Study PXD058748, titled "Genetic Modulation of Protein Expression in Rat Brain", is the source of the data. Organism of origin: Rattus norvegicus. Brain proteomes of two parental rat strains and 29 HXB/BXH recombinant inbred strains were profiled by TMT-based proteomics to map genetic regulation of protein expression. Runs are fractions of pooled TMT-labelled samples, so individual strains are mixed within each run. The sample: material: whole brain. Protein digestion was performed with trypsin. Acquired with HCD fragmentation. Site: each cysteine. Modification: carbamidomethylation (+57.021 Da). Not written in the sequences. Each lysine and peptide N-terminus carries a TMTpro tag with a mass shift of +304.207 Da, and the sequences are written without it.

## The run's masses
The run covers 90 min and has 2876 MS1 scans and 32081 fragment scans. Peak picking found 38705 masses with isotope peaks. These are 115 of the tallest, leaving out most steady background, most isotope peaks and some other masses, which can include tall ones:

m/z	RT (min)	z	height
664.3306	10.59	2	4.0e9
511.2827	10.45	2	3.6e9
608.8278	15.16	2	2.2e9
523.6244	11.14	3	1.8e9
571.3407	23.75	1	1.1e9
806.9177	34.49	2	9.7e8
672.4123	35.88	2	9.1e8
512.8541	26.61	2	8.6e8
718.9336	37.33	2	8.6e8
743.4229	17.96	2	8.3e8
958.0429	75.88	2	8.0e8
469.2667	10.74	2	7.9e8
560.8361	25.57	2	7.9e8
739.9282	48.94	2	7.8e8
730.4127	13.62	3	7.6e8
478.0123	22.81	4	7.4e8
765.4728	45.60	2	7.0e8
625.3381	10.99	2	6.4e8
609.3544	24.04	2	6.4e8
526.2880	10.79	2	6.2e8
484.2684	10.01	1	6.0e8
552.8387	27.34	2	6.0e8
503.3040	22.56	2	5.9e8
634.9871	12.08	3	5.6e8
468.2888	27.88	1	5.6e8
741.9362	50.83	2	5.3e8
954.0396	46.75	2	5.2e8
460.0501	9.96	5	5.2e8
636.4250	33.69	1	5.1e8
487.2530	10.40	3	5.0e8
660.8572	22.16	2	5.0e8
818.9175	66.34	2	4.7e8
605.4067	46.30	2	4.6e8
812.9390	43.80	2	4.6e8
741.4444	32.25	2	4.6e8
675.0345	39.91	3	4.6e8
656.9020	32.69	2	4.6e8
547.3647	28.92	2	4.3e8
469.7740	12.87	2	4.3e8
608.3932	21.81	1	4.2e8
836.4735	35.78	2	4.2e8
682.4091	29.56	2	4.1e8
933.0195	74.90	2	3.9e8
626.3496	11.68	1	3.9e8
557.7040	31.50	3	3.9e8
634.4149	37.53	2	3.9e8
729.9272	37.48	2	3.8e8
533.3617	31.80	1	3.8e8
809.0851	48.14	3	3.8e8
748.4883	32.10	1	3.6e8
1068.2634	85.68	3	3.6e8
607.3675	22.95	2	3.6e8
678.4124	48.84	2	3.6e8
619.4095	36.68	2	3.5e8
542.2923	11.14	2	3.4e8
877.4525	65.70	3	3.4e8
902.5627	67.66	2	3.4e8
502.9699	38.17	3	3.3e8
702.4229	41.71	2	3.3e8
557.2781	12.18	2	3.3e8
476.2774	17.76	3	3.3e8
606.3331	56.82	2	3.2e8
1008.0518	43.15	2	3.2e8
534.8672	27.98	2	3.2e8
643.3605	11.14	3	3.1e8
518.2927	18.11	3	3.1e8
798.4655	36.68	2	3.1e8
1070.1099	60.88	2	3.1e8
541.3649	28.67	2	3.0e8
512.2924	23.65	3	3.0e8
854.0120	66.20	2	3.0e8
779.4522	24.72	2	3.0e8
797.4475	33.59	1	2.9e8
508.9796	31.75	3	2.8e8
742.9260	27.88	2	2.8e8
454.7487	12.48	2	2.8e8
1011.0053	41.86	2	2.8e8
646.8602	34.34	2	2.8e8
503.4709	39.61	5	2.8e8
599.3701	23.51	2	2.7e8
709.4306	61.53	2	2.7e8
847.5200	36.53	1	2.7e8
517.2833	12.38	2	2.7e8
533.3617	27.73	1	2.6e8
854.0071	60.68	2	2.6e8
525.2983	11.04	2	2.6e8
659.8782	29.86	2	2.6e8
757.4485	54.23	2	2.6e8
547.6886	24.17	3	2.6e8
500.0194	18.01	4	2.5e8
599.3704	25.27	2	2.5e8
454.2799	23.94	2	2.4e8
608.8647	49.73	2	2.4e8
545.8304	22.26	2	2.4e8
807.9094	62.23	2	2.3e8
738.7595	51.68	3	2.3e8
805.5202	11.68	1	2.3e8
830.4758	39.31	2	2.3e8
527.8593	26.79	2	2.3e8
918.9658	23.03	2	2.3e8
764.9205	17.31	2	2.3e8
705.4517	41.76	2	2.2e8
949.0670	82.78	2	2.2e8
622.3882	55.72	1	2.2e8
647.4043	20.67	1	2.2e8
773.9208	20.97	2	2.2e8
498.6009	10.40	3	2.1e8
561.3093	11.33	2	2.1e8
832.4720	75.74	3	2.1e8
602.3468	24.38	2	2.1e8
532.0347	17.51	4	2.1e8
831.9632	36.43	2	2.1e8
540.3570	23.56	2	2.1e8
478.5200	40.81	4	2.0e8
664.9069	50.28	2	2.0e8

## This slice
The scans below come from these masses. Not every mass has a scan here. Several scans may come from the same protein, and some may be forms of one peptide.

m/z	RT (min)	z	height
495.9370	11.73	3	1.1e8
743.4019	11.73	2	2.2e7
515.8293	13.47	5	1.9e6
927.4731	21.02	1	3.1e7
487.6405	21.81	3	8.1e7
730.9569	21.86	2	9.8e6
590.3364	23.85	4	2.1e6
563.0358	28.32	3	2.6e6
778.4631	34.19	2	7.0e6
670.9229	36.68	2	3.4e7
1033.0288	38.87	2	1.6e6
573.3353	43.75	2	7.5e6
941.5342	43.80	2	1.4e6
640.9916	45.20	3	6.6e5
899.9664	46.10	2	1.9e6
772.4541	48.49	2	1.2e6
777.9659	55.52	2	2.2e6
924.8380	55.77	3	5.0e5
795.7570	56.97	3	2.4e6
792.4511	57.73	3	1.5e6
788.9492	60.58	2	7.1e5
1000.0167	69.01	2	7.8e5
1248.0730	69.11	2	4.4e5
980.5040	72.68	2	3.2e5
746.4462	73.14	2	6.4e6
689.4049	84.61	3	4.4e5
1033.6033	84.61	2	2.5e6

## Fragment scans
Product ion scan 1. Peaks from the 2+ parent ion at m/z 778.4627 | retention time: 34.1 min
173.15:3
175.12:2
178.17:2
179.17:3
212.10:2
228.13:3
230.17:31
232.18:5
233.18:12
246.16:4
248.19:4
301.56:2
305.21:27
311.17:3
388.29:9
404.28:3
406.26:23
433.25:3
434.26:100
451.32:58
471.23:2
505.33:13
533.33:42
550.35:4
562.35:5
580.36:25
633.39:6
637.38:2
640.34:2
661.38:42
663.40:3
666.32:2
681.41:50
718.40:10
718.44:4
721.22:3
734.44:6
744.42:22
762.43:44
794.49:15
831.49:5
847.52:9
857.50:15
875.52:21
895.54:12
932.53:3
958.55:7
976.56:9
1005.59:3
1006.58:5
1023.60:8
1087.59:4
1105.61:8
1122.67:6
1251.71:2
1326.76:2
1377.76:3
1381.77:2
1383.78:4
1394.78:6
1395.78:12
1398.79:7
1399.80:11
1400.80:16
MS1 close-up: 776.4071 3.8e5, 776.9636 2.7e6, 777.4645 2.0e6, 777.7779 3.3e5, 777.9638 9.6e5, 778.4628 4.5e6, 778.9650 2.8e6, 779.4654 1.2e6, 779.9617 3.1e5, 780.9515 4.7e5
Ranked matches:
* EVQTITEK, 0.99
Source protein: Vacuolar protein sorting 13 homolog C (Vps13c, A0A8I5ZMR7)
Assigned peaks:
228.13	int(VQ)
305.21	cleaved tag
406.26	a1
434.26	b1
451.32	y1
505.33	a2
533.33	b2
562.35	y2-H2O
580.36	y2
633.39	a3
661.38	b3
663.40	y3-H2O
681.41	y3
734.44	a4
744.42	b4-H2O
762.43	b4
794.49	y4
847.52	a5
857.50	b5-H2O
875.52	b5
895.54	y5
958.55	b6-H2O
976.56	b6
1005.59	y6-H2O
1006.58	y6-NH3
1023.60	y6
1087.59	b7-H2O
1105.61	b7
1122.67	y7

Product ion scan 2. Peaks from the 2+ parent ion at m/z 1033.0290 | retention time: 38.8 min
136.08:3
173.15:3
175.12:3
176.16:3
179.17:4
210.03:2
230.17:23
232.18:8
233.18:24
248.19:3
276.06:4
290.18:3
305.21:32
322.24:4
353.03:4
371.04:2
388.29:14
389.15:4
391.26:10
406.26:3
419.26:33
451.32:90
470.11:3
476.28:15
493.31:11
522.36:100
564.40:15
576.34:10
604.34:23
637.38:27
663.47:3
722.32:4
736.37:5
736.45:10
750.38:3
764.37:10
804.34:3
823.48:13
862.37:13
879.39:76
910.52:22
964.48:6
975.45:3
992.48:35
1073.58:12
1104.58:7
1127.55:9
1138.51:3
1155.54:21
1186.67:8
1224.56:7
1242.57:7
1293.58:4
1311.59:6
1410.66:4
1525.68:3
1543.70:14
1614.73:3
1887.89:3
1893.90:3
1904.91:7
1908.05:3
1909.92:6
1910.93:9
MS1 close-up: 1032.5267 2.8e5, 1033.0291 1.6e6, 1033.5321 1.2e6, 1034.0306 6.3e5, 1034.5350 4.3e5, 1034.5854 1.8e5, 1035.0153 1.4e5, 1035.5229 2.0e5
Ranked matches:
* NGQCDLYSSVDAK, 0.99
Source protein: Glutamate receptor ionotropic, delta-2 (Grid2, Q63226)
Assigned peaks:
136.08	Y immonium
276.06	int(CD)
305.21	cleaved tag
389.15	int(CDL)
391.26	a1
419.26	b1
451.32	y1
476.28	b2
522.36	y2
576.34	a3
604.34	b3
637.38	y3
736.37	a4
736.45	y4
764.37	b4
823.48	y5
862.37	b5-NH3
879.39	b5
910.52	y6
964.48	a6
975.45	b6-NH3
992.48	b6
1073.58	y7
1127.55	a7
1138.51	b7-NH3
1155.54	b7
1186.67	y8
1224.56	b8-H2O
1242.57	b8
1311.59	b9-H2O
1410.66	b10-H2O
1525.68	b11-H2O
1543.70	b11
1614.73	b12

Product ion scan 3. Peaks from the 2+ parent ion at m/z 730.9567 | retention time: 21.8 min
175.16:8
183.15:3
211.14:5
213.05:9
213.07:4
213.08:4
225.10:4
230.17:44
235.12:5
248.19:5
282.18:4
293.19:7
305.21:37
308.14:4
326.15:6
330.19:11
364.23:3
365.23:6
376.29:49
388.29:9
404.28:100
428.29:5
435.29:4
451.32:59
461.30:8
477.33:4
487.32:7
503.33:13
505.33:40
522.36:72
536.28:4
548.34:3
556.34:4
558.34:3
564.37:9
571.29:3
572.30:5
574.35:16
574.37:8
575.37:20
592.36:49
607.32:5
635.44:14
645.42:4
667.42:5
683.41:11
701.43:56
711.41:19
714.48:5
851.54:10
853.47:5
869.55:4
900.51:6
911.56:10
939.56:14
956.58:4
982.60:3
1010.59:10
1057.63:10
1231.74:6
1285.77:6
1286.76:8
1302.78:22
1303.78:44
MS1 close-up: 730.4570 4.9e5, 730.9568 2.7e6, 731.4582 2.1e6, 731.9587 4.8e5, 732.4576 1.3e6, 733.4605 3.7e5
Ranked matches:
* VTSHPLAK, 0.99
Source protein: Parkinson disease protein 7 homolog (Park7, O88767)
Assigned peaks:
183.15	int(PL-CO)
211.14	int(PL)
225.10	int(SH)
235.12	int(HP)
282.18	int(PLA)
305.21	cleaved tag
308.14	int(TSH-H2O)
326.15	int(TSH)
376.29	a1
404.28	b1
451.32	y1
477.33	a2
487.32	b2-H2O
505.33	b2
522.36	y2
564.37	a3
574.35	b3-H2O
592.36	b3
635.44	y3
711.41	b4-H2O
714.48	y4-H2O
869.55	y5
911.56	a6
939.56	b6
956.58	y6
982.60	a7
1010.59	b7
1057.63	y7

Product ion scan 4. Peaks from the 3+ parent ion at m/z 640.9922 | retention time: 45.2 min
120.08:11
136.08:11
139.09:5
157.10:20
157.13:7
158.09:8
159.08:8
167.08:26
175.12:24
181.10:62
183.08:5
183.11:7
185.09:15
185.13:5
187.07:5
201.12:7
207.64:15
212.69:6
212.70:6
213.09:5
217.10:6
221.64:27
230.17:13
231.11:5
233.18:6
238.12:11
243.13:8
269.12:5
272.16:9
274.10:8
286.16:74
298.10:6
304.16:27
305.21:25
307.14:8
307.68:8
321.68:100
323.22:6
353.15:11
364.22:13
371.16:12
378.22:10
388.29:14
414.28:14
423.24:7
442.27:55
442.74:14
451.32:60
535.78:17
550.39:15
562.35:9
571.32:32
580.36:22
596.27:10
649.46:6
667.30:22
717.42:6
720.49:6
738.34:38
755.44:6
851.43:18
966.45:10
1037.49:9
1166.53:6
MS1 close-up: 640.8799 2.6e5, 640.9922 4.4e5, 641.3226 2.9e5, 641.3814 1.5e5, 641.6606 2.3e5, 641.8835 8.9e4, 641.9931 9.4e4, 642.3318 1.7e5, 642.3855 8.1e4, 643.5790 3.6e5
Ranked matches:
* HEAIEADIAAYEER, 0.99
Source protein: Spectrin, beta, non-erythrocytic 4 (Sptbn4, A0A0G2K677)
Assigned peaks:
136.08	Y immonium
157.13	int(AI-CO)
158.09	y1-NH3
159.08	int(AD-CO)
175.12	y1
185.13	int(AI)
187.07	int(AD)
221.64	b1^2
243.13	int(IE)
286.16	b2^2
304.16	y2
305.21	cleaved tag
321.68	b3^2
378.22	b4^2
414.28	a1
442.27	b1
442.74	b5^2
535.78	b7^2
571.32	b2
596.27	y4
667.30	y5
738.34	y6
755.44	b4
851.43	y7
966.45	y8
1037.49	y9
1166.53	y10

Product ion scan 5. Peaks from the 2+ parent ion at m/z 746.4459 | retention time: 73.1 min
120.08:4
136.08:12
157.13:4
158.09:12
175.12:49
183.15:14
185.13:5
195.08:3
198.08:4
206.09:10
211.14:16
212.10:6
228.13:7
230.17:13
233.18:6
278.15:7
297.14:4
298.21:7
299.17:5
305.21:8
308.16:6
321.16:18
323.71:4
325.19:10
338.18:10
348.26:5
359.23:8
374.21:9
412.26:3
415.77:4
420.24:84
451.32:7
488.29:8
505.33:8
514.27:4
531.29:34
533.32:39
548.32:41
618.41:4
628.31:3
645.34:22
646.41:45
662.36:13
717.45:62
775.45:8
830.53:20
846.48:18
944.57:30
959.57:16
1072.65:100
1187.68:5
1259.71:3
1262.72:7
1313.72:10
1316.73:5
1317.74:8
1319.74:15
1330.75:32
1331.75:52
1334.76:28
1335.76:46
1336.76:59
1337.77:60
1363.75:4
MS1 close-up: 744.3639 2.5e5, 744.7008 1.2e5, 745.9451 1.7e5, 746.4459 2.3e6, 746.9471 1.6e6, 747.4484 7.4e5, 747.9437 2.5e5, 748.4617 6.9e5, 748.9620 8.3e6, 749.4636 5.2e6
Ranked matches:
* DIIALNPLYR, 0.99
Source protein: Lon protease homolog, mitochondrial (Lonp1, Q924S5)
Assigned peaks:
136.08	Y immonium
157.13	int(IA-CO)
158.09	y1-NH3
175.12	y1
183.15	int(PL-CO)
185.13	int(IA)
211.14	int(PL)
212.10	int(NP)
228.13	int(LN)
298.21	int(IIA)
299.17	int(ALN)
305.21	cleaved tag
321.16	y2-NH3
325.19	int(LNP)
338.18	y2
374.21	int(PLY)
412.26	int(IALN)
420.24	b1
505.33	a2
531.29	y4-NH3
533.32	b2
548.32	y4
618.41	a3
645.34	y5-NH3
646.41	b3
662.36	y5
717.45	b4
775.45	y6
830.53	b5
846.48	y7
944.57	b6
959.57	y8
1072.65	y9

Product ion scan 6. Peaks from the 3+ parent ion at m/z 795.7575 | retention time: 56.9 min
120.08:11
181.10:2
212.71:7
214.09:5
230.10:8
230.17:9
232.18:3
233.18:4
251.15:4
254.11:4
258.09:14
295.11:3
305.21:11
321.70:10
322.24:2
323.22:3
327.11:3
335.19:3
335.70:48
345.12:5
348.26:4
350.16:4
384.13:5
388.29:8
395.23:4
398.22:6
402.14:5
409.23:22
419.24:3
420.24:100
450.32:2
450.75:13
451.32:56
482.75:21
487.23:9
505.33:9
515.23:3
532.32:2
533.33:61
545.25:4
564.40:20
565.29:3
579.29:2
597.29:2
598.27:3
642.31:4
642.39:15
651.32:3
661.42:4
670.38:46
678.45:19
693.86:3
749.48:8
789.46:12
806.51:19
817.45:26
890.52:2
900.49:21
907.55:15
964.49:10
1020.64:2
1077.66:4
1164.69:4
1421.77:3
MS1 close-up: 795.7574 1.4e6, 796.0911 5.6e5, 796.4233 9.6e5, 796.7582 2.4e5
Ranked matches:
* DIHFM[+15.9949]PCSGLTGANIK, 0.80
* DIHFM[+15.9949]PCSGLTGANLK, 0.20
Leucine and isoleucine cannot be told apart here.
Source protein: G1 to S phase transition 2 (Gspt2, A0A096MJE3)
Assigned peaks (first sequence):
120.08	F immonium
230.10	int(PC-CO)
251.15	int(IH)
258.09	int(PC)
295.11	int(FM[+15.9949])
305.21	cleaved tag
327.11	int(PCS-H2O)
335.70	b3^2
345.12	int(PCS)
398.22	int(IHF)
402.14	int(PCSG)
409.23	b4^2
420.24	b1
451.32	y1
482.75	b5^2
505.33	a2
515.23	int(PCSGL)
533.33	b2
545.25	int(IHFM[+15.9949])
564.40	y2
642.39	a3
661.42	y3-NH3
670.38	b3
678.45	y3
749.48	y4
789.46	a4
806.51	y5
817.45	b4
890.52	y6-NH3
900.49	b5-CH4SO
907.55	y6
964.49	b5
1020.64	y7
1077.66	y8
1164.69	y9
1421.77	y11

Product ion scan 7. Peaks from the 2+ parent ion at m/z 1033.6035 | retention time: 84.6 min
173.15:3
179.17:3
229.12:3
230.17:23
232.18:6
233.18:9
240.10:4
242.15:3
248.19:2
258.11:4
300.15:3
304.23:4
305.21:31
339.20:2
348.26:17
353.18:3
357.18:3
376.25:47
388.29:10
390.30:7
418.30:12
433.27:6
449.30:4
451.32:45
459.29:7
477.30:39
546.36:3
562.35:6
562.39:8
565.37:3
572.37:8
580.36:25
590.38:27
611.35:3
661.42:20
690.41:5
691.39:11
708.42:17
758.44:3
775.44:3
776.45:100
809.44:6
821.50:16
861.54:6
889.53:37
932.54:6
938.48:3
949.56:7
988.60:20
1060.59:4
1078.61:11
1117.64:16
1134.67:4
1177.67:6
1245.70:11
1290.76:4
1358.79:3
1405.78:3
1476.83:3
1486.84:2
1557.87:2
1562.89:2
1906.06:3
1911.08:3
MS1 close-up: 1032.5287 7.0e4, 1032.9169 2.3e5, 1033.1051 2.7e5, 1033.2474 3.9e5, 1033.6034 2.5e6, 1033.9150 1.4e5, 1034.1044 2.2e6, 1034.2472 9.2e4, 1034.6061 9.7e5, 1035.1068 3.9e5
Ranked matches:
* ATLADIVEQLQEK, 0.99
Source protein: Spectrin, beta, non-erythrocytic 4 (Sptbn4, A0A0G2K677)
Assigned peaks:
229.12	int(DI)
240.10	int(EQ-H2O)
242.15	int(QL)
258.11	int(EQ)
300.15	int(LAD)
305.21	cleaved tag
348.26	a1
357.18	int(VEQ)
376.25	b1
449.30	a2
451.32	y1
459.29	b2-H2O
477.30	b2
562.35	y2-H2O
562.39	a3
572.37	b3-H2O
580.36	y2
590.38	b3
661.42	b4
690.41	y3-H2O
691.39	y3-NH3
708.42	y3
758.44	b5-H2O
776.45	b5
821.50	y4
861.54	a6
889.53	b6
932.54	y5-NH3
949.56	y5
988.60	b7
1060.59	y6-H2O
1078.61	y6
1117.64	b8
1177.67	y7
1245.70	b9
1290.76	y8
1358.79	b10
1405.78	y9
1476.83	y10
1486.84	b11

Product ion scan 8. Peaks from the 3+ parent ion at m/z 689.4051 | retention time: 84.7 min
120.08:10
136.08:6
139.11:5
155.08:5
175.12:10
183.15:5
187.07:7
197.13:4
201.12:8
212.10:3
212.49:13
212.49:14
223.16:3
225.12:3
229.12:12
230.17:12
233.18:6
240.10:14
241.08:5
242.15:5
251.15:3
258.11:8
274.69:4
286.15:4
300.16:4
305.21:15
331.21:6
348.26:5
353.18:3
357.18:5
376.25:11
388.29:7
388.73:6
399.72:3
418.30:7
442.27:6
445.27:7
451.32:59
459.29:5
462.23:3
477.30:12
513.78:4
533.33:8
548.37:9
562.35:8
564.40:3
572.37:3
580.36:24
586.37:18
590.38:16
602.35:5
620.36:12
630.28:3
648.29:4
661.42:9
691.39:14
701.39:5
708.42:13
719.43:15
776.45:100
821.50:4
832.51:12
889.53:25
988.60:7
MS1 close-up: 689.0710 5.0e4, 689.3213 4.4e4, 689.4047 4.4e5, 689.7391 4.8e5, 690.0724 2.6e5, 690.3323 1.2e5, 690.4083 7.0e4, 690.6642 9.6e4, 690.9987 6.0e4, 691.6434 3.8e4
Same neutral mass as scan 7, in a different charge state and at about the same time. Recurring here: scan 7's b4, b5, b6, b7, y1, y2, y3 and y4.
Ranked matches:
* ATLADIVEQLQEK, 0.99
Source protein: Spectrin, beta, non-erythrocytic 4 (Sptbn4, A0A0G2K677)
Assigned peaks:
187.07	int(AD)
201.12	int(DI-CO)
229.12	int(DI)
240.10	int(EQ-H2O)
242.15	int(QL)
258.11	int(EQ)
300.16	int(LAD)
305.21	cleaved tag
348.26	a1
357.18	int(VEQ)
376.25	b1
451.32	y1
459.29	b2-H2O
477.30	b2
562.35	y2-H2O
572.37	b3-H2O
580.36	y2
590.38	b3
661.42	b4
691.39	y3-NH3
708.42	y3
776.45	b5
821.50	y4
889.53	b6
988.60	b7

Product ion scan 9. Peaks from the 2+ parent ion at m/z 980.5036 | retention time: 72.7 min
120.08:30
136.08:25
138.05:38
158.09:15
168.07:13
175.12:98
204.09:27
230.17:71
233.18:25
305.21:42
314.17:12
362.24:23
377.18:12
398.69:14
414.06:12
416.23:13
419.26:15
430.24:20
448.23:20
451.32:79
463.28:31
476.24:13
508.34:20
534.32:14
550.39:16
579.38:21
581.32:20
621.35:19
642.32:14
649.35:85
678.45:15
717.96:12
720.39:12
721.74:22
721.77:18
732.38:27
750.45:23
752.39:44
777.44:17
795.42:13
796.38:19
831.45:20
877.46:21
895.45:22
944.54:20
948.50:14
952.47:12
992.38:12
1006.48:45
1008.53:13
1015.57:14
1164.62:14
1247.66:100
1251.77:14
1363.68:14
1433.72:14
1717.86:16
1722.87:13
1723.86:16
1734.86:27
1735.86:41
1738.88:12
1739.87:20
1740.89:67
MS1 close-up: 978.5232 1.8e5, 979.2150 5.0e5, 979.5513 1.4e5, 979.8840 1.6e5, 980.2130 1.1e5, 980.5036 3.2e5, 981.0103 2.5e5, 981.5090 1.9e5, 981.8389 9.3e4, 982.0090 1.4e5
Ranked matches:
* GTADM[+15.9949]VLAELYVSDR, 0.99
Source protein: Asparagine--tRNA ligase, cytoplasmic (Nars1, F1LPV0)
Assigned peaks:
136.08	Y immonium
158.09	y1-NH3
175.12	y1
305.21	cleaved tag
314.17	int(LAE)
362.24	b1
377.18	y3
463.28	b2
476.24	y4
534.32	b3
621.35	a4
649.35	b4
732.38	b5-CH4SO
752.39	y6
796.38	b5
831.45	b6-CH4SO
895.45	b6
944.54	b7-CH4SO
948.50	precursor-CH4SO^2
952.47	y8
1008.53	b7
1015.57	b8-CH4SO
1164.62	y10
1247.66	y11-CH4SO
1433.72	y13-CH4SO

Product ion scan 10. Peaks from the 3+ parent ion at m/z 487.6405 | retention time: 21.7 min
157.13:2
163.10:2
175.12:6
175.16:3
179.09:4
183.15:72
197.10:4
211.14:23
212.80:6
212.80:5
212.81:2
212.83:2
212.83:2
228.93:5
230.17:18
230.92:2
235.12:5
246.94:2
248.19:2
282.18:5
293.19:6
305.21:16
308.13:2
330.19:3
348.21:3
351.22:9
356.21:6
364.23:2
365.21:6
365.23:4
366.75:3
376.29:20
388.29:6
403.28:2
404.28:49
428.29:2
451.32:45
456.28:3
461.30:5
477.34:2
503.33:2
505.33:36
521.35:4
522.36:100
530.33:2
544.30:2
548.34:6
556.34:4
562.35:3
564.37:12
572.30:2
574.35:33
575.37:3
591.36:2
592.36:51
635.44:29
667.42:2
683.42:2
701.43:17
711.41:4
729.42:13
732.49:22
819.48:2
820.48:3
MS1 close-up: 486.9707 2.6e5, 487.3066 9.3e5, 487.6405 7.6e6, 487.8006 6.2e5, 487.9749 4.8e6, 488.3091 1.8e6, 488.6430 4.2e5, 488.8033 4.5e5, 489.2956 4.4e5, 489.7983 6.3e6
The same neutral mass as scan 3, at another charge and at about the same time. The peaks in common include scan 3's b1, b2, b3, y1, y2 and y3.
Ranked matches:
* VTSHPLAK, 0.99
Source protein: Parkinson disease protein 7 homolog (Park7, O88767)
Assigned peaks:
183.15	int(PL-CO)
211.14	int(PL)
235.12	int(HP)
282.18	int(PLA)
305.21	cleaved tag
356.21	b4-H2O^2
365.21	b4^2
366.75	y4^2
376.29	a1
404.28	b1
451.32	y1
477.34	a2
505.33	b2
522.36	y2
564.37	a3
574.35	b3-H2O
592.36	b3
635.44	y3
701.43	a4
711.41	b4-H2O
729.42	b4
732.49	y4

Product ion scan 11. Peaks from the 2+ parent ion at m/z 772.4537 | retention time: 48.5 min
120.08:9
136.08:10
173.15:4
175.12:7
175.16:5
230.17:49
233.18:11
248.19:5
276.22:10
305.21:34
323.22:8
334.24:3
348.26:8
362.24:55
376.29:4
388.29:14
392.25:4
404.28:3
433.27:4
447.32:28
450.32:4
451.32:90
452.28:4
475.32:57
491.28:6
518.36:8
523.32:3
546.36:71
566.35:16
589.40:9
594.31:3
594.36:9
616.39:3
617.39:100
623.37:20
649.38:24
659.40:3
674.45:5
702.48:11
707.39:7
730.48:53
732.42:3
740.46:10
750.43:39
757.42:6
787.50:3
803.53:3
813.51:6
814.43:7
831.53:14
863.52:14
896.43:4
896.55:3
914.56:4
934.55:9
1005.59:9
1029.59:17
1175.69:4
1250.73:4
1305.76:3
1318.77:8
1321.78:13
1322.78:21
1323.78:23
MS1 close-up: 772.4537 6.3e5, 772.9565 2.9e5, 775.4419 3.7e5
Ranked matches:
* GLAAITM[+15.9949]DK, 0.99
Source protein: Vacuolar protein sorting 13 homolog C (Vps13c, A0A8I5ZMR7)
Assigned peaks:
305.21	cleaved tag
334.24	a1
362.24	b1
447.32	a2
451.32	y1
475.32	b2
518.36	a3
546.36	b3
566.35	y2
589.40	a4
617.39	b4
649.38	y3-CH4SO
702.48	a5
730.48	b5
740.46	precursor-CH4SO^2
750.43	y4-CH4SO
803.53	a6
813.51	b6-H2O
814.43	y4
831.53	b6
863.52	y5-CH4SO
914.56	b7-CH4SO
934.55	y6-CH4SO
1005.59	y7-CH4SO
1029.59	b8-CH4SO

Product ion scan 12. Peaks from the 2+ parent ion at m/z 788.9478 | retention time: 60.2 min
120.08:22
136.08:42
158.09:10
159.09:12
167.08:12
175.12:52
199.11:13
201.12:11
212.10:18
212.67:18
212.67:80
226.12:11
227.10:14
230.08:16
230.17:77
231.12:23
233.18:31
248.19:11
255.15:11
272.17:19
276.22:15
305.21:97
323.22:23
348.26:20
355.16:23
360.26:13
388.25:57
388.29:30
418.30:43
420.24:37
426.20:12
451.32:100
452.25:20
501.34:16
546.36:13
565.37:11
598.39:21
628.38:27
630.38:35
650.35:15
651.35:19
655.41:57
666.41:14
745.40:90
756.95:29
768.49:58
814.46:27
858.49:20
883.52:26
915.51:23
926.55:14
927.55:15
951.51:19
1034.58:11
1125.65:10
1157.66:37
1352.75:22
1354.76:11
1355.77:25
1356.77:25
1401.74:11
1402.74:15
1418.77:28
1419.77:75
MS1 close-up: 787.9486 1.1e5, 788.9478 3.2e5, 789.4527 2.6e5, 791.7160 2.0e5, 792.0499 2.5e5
Ranked matches:
* M[+15.9949]LEDLGFK, 0.99
Source protein: RanBP-type and C3HC4-type zinc finger-containing protein 1 (Rbck1, A6KHM8)
Assigned peaks:
120.08	F immonium
305.21	cleaved tag
451.32	y1
452.25	b1
501.34	b2-CH4SO
598.39	y2
630.38	b3-CH4SO
655.41	y3
745.40	b4-CH4SO
756.95	precursor-CH4SO^2
768.49	y4
858.49	b5-CH4SO
883.52	y5
915.51	b6-CH4SO
1125.65	y7

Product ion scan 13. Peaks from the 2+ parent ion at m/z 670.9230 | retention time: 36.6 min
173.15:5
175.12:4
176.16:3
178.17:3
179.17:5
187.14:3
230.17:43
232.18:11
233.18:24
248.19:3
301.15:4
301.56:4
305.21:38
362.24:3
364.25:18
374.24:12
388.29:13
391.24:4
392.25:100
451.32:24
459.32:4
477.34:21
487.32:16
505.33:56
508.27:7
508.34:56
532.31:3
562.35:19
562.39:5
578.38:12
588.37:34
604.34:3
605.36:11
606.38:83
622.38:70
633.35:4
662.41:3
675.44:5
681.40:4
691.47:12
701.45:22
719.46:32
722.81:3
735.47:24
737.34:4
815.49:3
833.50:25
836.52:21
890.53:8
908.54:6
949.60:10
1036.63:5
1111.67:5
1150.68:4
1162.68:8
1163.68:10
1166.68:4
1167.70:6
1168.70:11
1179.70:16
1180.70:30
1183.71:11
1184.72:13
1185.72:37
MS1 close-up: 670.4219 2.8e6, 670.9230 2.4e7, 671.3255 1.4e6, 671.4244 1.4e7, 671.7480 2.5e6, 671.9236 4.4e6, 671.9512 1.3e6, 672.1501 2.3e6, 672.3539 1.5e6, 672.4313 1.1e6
Ranked matches:
* SLTINGK, 0.99
Source protein: DnaJ heat shock protein family (Hsp40) member B6, pseudogene 10 (Dnajb6-ps10, A0A8I5ZVZ1)
Assigned peaks:
305.21	cleaved tag
364.25	a1
392.25	b1
451.32	y1
477.34	a2
487.32	b2-H2O
505.33	b2
508.34	y2
578.38	a3
588.37	b3-H2O
605.36	y3-NH3
606.38	b3
622.38	y3
662.41	precursor-NH3^2
691.47	a4
701.45	b4-H2O
719.46	b4
735.47	y4
815.49	b5-H2O
833.50	b5
836.52	y5
890.53	b6
949.60	y6

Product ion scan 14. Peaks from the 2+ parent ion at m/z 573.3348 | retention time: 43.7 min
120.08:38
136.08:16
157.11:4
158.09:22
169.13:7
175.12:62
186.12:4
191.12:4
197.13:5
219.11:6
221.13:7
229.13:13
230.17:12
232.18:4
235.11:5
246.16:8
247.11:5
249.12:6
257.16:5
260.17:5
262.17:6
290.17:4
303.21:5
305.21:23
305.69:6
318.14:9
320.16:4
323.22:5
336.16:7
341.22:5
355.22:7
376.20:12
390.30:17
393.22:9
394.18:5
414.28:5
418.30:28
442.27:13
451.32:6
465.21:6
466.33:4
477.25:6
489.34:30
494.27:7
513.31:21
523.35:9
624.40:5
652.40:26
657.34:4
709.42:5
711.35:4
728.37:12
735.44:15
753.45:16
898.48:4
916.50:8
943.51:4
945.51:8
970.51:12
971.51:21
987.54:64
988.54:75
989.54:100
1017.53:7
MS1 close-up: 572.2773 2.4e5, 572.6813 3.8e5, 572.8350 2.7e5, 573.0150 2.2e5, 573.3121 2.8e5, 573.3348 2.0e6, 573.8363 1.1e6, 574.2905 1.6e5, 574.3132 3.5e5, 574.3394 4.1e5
Ranked matches:
* IAYTFAR, 0.99
Source protein: Lon protease homolog, mitochondrial (Lonp1, Q924S5)
Assigned peaks:
120.08	F immonium
136.08	Y immonium
157.11	y1-H2O
158.09	y1-NH3
175.12	y1
229.13	y2-NH3
246.16	y2
305.21	cleaved tag
318.14	int(AYT-H2O)
320.16	int(TFA)
336.16	int(AYT)
376.20	y3-NH3
390.30	a1
393.22	y3
418.30	b1
477.25	y4-NH3
489.34	b2
494.27	y4
624.40	a3
652.40	b3
657.34	y5
711.35	y6-NH3
728.37	y6
735.44	b4-H2O
753.45	b4

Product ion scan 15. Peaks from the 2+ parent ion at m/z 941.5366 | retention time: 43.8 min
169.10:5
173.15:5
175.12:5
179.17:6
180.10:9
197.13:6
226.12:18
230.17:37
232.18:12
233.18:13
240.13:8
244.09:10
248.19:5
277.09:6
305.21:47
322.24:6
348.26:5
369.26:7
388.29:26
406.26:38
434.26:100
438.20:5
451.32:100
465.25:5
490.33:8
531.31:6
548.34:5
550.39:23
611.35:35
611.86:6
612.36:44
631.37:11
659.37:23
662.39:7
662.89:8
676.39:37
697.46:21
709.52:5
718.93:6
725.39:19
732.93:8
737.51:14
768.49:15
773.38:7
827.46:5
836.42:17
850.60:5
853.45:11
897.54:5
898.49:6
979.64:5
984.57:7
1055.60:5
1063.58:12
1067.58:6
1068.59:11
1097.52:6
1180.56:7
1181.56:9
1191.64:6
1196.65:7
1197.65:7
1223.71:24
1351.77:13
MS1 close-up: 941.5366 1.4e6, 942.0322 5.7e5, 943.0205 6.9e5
Ranked matches:
* EPQPAASEAFVK, 0.90
Source protein: PRKCA-binding protein (Pick1, Q9EP80)
Assigned peaks:
169.10	int(PA)
226.12	int(PQ)
240.13	int(PAA)
305.21	cleaved tag
406.26	a1
434.26	b1
451.32	y1
465.25	int(PQPAA)
531.31	b2
550.39	y2
631.37	a3
659.37	b3
697.46	y3
768.49	y4
827.46	b5
897.54	y5
898.49	b6
984.57	y6
1055.60	y7

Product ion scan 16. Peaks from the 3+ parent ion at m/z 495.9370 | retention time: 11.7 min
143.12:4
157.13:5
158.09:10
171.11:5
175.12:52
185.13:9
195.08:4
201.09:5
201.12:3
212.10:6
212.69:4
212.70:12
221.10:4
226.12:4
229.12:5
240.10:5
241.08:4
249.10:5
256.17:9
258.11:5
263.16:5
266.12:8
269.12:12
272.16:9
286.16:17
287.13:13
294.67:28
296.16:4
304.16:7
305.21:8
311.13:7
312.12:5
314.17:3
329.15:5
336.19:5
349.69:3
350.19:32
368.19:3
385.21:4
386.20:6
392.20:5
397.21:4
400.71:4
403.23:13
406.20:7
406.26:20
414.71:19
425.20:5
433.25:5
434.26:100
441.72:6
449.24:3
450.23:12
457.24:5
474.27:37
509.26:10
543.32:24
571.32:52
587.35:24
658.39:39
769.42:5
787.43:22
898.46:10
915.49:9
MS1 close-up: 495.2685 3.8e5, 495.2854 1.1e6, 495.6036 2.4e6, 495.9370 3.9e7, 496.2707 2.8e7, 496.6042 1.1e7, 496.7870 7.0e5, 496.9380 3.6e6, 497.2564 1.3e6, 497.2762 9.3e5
Ranked matches:
* EHQEALAVER, 0.99
Source protein: Lon protease homolog, mitochondrial (Lonp1, Q924S5)
Assigned peaks:
143.12	int(AV-CO)
157.13	int(AL-CO)
158.09	y1-NH3
171.11	int(AV)
175.12	y1
185.13	int(AL)
201.09	int(EA)
201.12	int(VE-CO)
229.12	int(VE)
240.10	int(QE-H2O)
256.17	int(ALA)
258.11	int(QE)
266.12	int(HQ)
286.16	b2^2
287.13	y2-NH3
296.16	int(EAL-H2O)
304.16	y2
305.21	cleaved tag
311.13	int(QEA-H2O)
314.17	int(EAL)
329.15	int(QEA)
350.19	b3^2
385.21	int(EALA)
386.20	y3-NH3
403.23	y3
406.20	b4-NH3^2
406.26	a1
414.71	b4^2
434.26	b1
441.72	b5-NH3^2
449.24	y8-H2O^2
450.23	b5^2
457.24	y4-NH3
474.27	y4
543.32	a2
571.32	b2
587.35	y5
658.39	y6
769.42	y7-H2O
787.43	y7
898.46	y8-NH3
915.49	y8

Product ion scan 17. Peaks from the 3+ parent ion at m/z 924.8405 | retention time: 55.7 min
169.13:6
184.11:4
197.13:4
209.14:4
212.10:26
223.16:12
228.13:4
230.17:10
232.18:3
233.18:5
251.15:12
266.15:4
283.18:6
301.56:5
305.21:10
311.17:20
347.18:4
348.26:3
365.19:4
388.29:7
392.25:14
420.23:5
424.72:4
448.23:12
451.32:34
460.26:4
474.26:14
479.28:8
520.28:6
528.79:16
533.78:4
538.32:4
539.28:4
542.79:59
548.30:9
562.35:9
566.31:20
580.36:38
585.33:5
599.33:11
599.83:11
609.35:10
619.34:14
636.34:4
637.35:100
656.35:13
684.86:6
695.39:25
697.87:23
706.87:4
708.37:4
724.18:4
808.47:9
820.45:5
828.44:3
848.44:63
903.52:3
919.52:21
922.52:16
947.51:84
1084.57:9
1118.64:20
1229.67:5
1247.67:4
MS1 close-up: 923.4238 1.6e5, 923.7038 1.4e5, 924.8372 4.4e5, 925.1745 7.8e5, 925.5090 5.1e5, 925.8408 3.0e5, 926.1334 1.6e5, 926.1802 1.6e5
Ranked matches:
* SSSAPNVHINTIEPVNIDEK, 0.99
Source protein: non-specific serine/threonine protein kinase (Braf, A0ABK0LDY4)
Assigned peaks:
169.13	int(PV-CO)
184.11	int(PN-CO)
197.13	int(PV)
212.10	int(PN)
223.16	int(HI-CO)
228.13	int(IN)
251.15	int(HI)
305.21	cleaved tag
311.17	int(PNV)
365.19	int(HIN)
392.25	b1
448.23	int(PNVH)
451.32	y1
479.28	b2
533.78	b8-H2O^2
538.32	a3
539.28	int(PVNID)
542.79	b8^2
548.30	b3-H2O
562.35	y2-H2O
566.31	b3
580.36	y2
599.33	b9^2
599.83	b9^2 isotope
609.35	a4
619.34	b4-H2O
637.35	b4
656.35	b10^2
695.39	y3
697.87	b11-H2O^2
706.87	b11^2
808.47	y4
820.45	a6
848.44	b6
919.52	a7
922.52	y5
947.51	b7
1084.57	b8
1118.64	y7
1229.67	y8-H2O
1247.67	y8

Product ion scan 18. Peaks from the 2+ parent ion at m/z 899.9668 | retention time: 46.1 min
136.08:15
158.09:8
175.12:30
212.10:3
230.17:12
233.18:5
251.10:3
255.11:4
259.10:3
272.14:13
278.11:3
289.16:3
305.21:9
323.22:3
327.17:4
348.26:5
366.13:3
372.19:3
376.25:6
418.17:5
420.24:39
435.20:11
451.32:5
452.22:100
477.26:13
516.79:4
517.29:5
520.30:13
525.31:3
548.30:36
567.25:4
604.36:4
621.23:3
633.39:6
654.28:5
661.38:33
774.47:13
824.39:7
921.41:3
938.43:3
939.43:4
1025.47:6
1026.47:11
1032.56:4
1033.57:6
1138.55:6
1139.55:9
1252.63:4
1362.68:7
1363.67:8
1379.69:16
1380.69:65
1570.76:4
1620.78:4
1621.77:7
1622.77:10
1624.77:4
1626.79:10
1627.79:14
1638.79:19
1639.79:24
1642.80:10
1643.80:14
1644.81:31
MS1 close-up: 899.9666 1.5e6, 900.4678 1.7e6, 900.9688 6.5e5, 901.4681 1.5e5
Ranked matches:
* DGALLSNGISDYNR, 0.99
Source protein: Sidekick cell adhesion molecule 2 (Sdk2, A0A0G2K999)
Assigned peaks:
136.08	Y immonium
158.09	y1-NH3
175.12	y1
259.10	int(SNG)
272.14	y2-NH3
278.11	int(YN)
289.16	y2
305.21	cleaved tag
366.13	int(SDY)
372.19	int(LSNG)
420.24	b1
435.20	y3-NH3
452.22	y3
477.26	b2
520.30	a3
548.30	b3
567.25	y4
633.39	a4
654.28	y5
661.38	b4
774.47	b5
824.39	y7
921.41	y8-NH3
938.43	y8
1025.47	y9
1032.56	b8
1138.55	y10
1139.55	y10 isotope
1379.69	y13

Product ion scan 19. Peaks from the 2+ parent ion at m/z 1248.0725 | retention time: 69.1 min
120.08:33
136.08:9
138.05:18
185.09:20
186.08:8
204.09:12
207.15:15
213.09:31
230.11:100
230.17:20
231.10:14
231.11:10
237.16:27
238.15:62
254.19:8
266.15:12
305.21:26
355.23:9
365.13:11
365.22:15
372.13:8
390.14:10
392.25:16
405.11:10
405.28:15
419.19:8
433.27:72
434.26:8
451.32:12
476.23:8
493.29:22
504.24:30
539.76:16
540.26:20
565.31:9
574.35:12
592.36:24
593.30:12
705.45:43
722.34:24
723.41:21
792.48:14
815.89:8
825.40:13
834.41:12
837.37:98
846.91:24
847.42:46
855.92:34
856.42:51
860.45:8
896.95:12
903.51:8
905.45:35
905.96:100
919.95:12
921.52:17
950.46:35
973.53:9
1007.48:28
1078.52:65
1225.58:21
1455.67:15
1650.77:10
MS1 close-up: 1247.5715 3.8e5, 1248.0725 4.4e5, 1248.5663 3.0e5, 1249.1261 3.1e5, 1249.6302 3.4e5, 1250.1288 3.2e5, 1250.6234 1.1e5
Ranked matches:
* QCEDLGAFTETM[+15.9949]VVFGCPN, 0.90
Source protein: Complement C3 (C3, P01026)
Assigned peaks:
120.08	F immonium
213.09	y2-NH3
230.11	y2
305.21	cleaved tag
365.13	int(FGC)
372.13	y3-H2O
390.14	y3
405.11	int(CED)
405.28	a1
433.27	b1
565.31	a2
593.30	b2
722.34	b3
837.37	b4
950.46	b5
1007.48	b6
1078.52	b7
1225.58	b8
1455.67	b10

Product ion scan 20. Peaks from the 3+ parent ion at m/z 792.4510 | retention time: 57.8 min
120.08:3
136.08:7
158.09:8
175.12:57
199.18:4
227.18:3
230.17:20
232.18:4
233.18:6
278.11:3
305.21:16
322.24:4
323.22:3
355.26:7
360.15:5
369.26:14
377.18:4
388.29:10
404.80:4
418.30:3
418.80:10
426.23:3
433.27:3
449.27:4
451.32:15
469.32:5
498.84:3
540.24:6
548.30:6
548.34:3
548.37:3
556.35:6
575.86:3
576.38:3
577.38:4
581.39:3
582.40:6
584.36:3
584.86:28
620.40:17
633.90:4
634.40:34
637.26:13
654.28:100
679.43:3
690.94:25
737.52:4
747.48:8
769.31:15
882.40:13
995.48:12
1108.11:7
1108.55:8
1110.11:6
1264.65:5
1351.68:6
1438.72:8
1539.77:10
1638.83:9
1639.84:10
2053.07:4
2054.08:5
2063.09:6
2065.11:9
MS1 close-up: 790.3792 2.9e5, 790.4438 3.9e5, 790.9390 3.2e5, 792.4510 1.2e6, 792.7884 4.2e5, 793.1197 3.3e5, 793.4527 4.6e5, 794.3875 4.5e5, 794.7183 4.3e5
Ranked matches:
* KVTSSGVLLLDNYSDR, 0.99
Source protein: 3',5'-cyclic-AMP phosphodiesterase 4D (Pde4d, P14270) (or a close relative)
Assigned peaks:
136.08	Y immonium
158.09	y1-NH3
175.12	y1
199.18	int(LL-CO)
227.18	int(LL)
278.11	int(NY)
305.21	cleaved tag
360.15	y3-NH3
369.26	b1^2
377.18	y3
418.80	b2^2
469.32	b3^2
540.24	y4
556.35	b5^2
575.86	b6-H2O^2
584.86	b6^2
634.40	b7^2
637.26	y5-NH3
654.28	y5
690.94	b8^2
737.52	b1
747.48	b9^2
769.31	y6
882.40	y7
995.48	y8
1264.65	y11
1351.68	y12
1438.72	y13
1539.77	y14
1638.83	y15
1639.84	y15 isotope

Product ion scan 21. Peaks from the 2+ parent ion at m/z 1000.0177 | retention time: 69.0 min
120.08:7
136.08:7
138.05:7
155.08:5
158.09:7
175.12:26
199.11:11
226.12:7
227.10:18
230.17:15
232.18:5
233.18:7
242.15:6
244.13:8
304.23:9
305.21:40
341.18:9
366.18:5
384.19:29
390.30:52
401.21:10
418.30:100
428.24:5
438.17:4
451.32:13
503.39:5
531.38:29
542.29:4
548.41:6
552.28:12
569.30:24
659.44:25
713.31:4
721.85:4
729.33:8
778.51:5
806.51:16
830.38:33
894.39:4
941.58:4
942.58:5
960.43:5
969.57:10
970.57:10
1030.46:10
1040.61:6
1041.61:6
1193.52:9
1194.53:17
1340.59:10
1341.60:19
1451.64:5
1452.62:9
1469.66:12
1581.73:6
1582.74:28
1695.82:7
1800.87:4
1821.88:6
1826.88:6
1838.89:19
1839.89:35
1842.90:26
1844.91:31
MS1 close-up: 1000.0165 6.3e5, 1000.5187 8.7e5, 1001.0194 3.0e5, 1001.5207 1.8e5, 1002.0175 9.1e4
Ranked matches:
* LLQFYAETCPAPER, 0.99
Source protein: Unconventional myosin-Ic (Myo1c, Q63355)
Assigned peaks:
120.08	F immonium
136.08	Y immonium
158.09	y1-NH3
175.12	y1
199.11	int(PE-CO)
227.10	int(PE)
242.15	int(LQ)
305.21	cleaved tag
384.19	y3-NH3
390.30	a1
401.21	y3
418.30	b1
503.39	a2
531.38	b2
552.28	y5-NH3
569.30	y5
659.44	b3
729.33	y6
778.51	a4
806.51	b4
830.38	y7
941.58	a5
942.58	a5 isotope
969.57	b5
970.57	b5 isotope
1030.46	y9
1040.61	b6
1041.61	b6 isotope
1193.52	y10
1340.59	y11
1451.64	y12-NH3
1581.73	y13

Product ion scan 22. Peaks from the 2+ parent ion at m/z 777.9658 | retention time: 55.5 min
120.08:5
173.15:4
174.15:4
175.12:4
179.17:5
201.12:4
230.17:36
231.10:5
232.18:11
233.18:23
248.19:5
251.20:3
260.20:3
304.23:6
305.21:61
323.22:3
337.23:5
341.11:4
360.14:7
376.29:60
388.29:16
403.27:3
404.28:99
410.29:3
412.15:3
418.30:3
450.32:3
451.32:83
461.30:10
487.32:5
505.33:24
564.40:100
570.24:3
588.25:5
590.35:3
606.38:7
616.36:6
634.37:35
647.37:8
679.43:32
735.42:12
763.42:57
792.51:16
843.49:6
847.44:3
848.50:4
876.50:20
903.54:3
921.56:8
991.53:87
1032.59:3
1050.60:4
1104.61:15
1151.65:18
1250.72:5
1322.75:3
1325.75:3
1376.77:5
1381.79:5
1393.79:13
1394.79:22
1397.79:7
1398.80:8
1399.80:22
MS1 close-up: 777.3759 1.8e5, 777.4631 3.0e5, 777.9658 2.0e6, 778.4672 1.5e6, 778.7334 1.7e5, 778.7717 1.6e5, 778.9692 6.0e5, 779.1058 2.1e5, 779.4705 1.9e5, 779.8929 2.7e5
Ranked matches:
* VTEELDLK, 0.99
Source protein: Family with sequence similarity 184, member A (Fam184a, A0A8I5ZS46)
Assigned peaks:
231.10	int(TE)
305.21	cleaved tag
360.14	int(TEE)
376.29	a1
404.28	b1
451.32	y1
487.32	b2-H2O
505.33	b2
564.40	y2
606.38	a3
616.36	b3-H2O
634.37	b3
679.43	y3
735.42	a4
763.42	b4
792.51	y4
848.50	a5
876.50	b5
903.54	y5-H2O
921.56	y5
991.53	b6
1032.59	y6-H2O
1050.60	y6
1104.61	b7
1151.65	y7

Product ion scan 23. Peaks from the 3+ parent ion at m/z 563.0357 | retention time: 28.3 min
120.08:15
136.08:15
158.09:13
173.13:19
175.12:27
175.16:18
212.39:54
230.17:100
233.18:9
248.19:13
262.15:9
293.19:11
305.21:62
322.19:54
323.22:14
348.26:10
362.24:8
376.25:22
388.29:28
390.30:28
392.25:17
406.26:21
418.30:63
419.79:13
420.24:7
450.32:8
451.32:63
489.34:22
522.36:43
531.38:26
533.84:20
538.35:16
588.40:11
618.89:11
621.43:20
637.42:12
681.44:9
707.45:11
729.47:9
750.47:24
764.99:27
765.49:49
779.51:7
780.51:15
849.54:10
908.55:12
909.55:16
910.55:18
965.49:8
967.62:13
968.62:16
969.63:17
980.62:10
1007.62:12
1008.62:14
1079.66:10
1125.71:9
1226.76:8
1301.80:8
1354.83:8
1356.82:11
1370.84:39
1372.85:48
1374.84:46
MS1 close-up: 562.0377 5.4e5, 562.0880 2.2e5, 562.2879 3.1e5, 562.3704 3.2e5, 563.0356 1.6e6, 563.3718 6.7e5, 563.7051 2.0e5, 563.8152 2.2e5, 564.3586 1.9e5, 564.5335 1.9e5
Ranked matches:
* TKVEVAK, 0.99
Source protein: PRKCA-binding protein (Pick1, Q9EP80)
Assigned peaks:
305.21	cleaved tag
406.26	b1
419.79	b2^2
451.32	y1
522.36	y2
533.84	b4^2
618.89	b6^2
621.43	y3
750.47	y4
849.54	y5

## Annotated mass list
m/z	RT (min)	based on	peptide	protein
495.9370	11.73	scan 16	EHQEALAVER	Lonp1
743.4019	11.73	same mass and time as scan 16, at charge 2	EHQEALAVER	Lonp1
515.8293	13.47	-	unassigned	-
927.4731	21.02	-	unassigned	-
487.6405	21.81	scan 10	VTSHPLAK	Park7
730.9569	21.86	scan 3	VTSHPLAK	Park7
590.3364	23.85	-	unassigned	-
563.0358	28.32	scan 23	TKVEVAK	Pick1
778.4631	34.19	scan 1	EVQTITEK	Vps13c
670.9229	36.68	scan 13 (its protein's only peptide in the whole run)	SLTINGK	Dnajb6-ps10 (rests on one peptide)
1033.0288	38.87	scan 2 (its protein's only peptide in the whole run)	NGQCDLYSSVDAK	Grid2 (rests on one peptide)
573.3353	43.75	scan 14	IAYTFAR	Lonp1
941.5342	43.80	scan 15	EPQPAASEAFVK	Pick1
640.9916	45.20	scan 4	HEAIEADIAAYEER	Sptbn4
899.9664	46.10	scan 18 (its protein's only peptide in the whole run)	DGALLSNGISDYNR	Sdk2 (rests on one peptide)
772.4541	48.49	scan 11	GLAAITM[+15.9949]DK	Vps13c
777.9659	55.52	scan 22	VTEELDLK	Fam184a
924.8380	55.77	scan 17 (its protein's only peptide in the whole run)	SSSAPNVHINTIEPVNIDEK	Braf (rests on one peptide)
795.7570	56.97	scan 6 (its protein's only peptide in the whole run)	DIHFM[+15.9949]PCSGLTGANIK (I or L uncertain)	Gspt2 (rests on one peptide)
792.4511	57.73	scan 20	KVTSSGVLLLDNYSDR	Pde4d (or a close relative)
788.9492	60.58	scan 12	M[+15.9949]LEDLGFK	Rbck1
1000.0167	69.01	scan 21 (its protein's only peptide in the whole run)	LLQFYAETCPAPER	Myo1c (rests on one peptide)
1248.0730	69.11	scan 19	QCEDLGAFTETM[+15.9949]VVFGCPN	C3
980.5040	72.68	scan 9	GTADM[+15.9949]VLAELYVSDR	Nars1
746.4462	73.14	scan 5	DIIALNPLYR	Lonp1
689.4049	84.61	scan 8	ATLADIVEQLQEK	Sptbn4
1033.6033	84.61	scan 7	ATLADIVEQLQEK	Sptbn4

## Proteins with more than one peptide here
- Scans 1 and 11: 2 peptides of Vacuolar protein sorting 13 homolog C (Vps13c, A0A8I5ZMR7). These scans cover residues 1031-1038 and 3460-3468 of its 3718 residues.
- Scans 4, 7 and 8: 2 peptides of Spectrin, beta, non-erythrocytic 4 (Sptbn4, A0A0G2K677). These scans cover residues 520-533 and 2365-2377 of its 2609 residues.
- Scans 5, 14 and 16: 3 peptides of Lon protease homolog, mitochondrial (Lonp1, Q924S5). These scans cover residues 292-301, 806-812 and 941-950 of its 950 residues.
- Scans 15 and 23: 2 peptides of PRKCA-binding protein (Pick1, Q9EP80). These scans cover residues 82-88 and 198-209 of its 416 residues.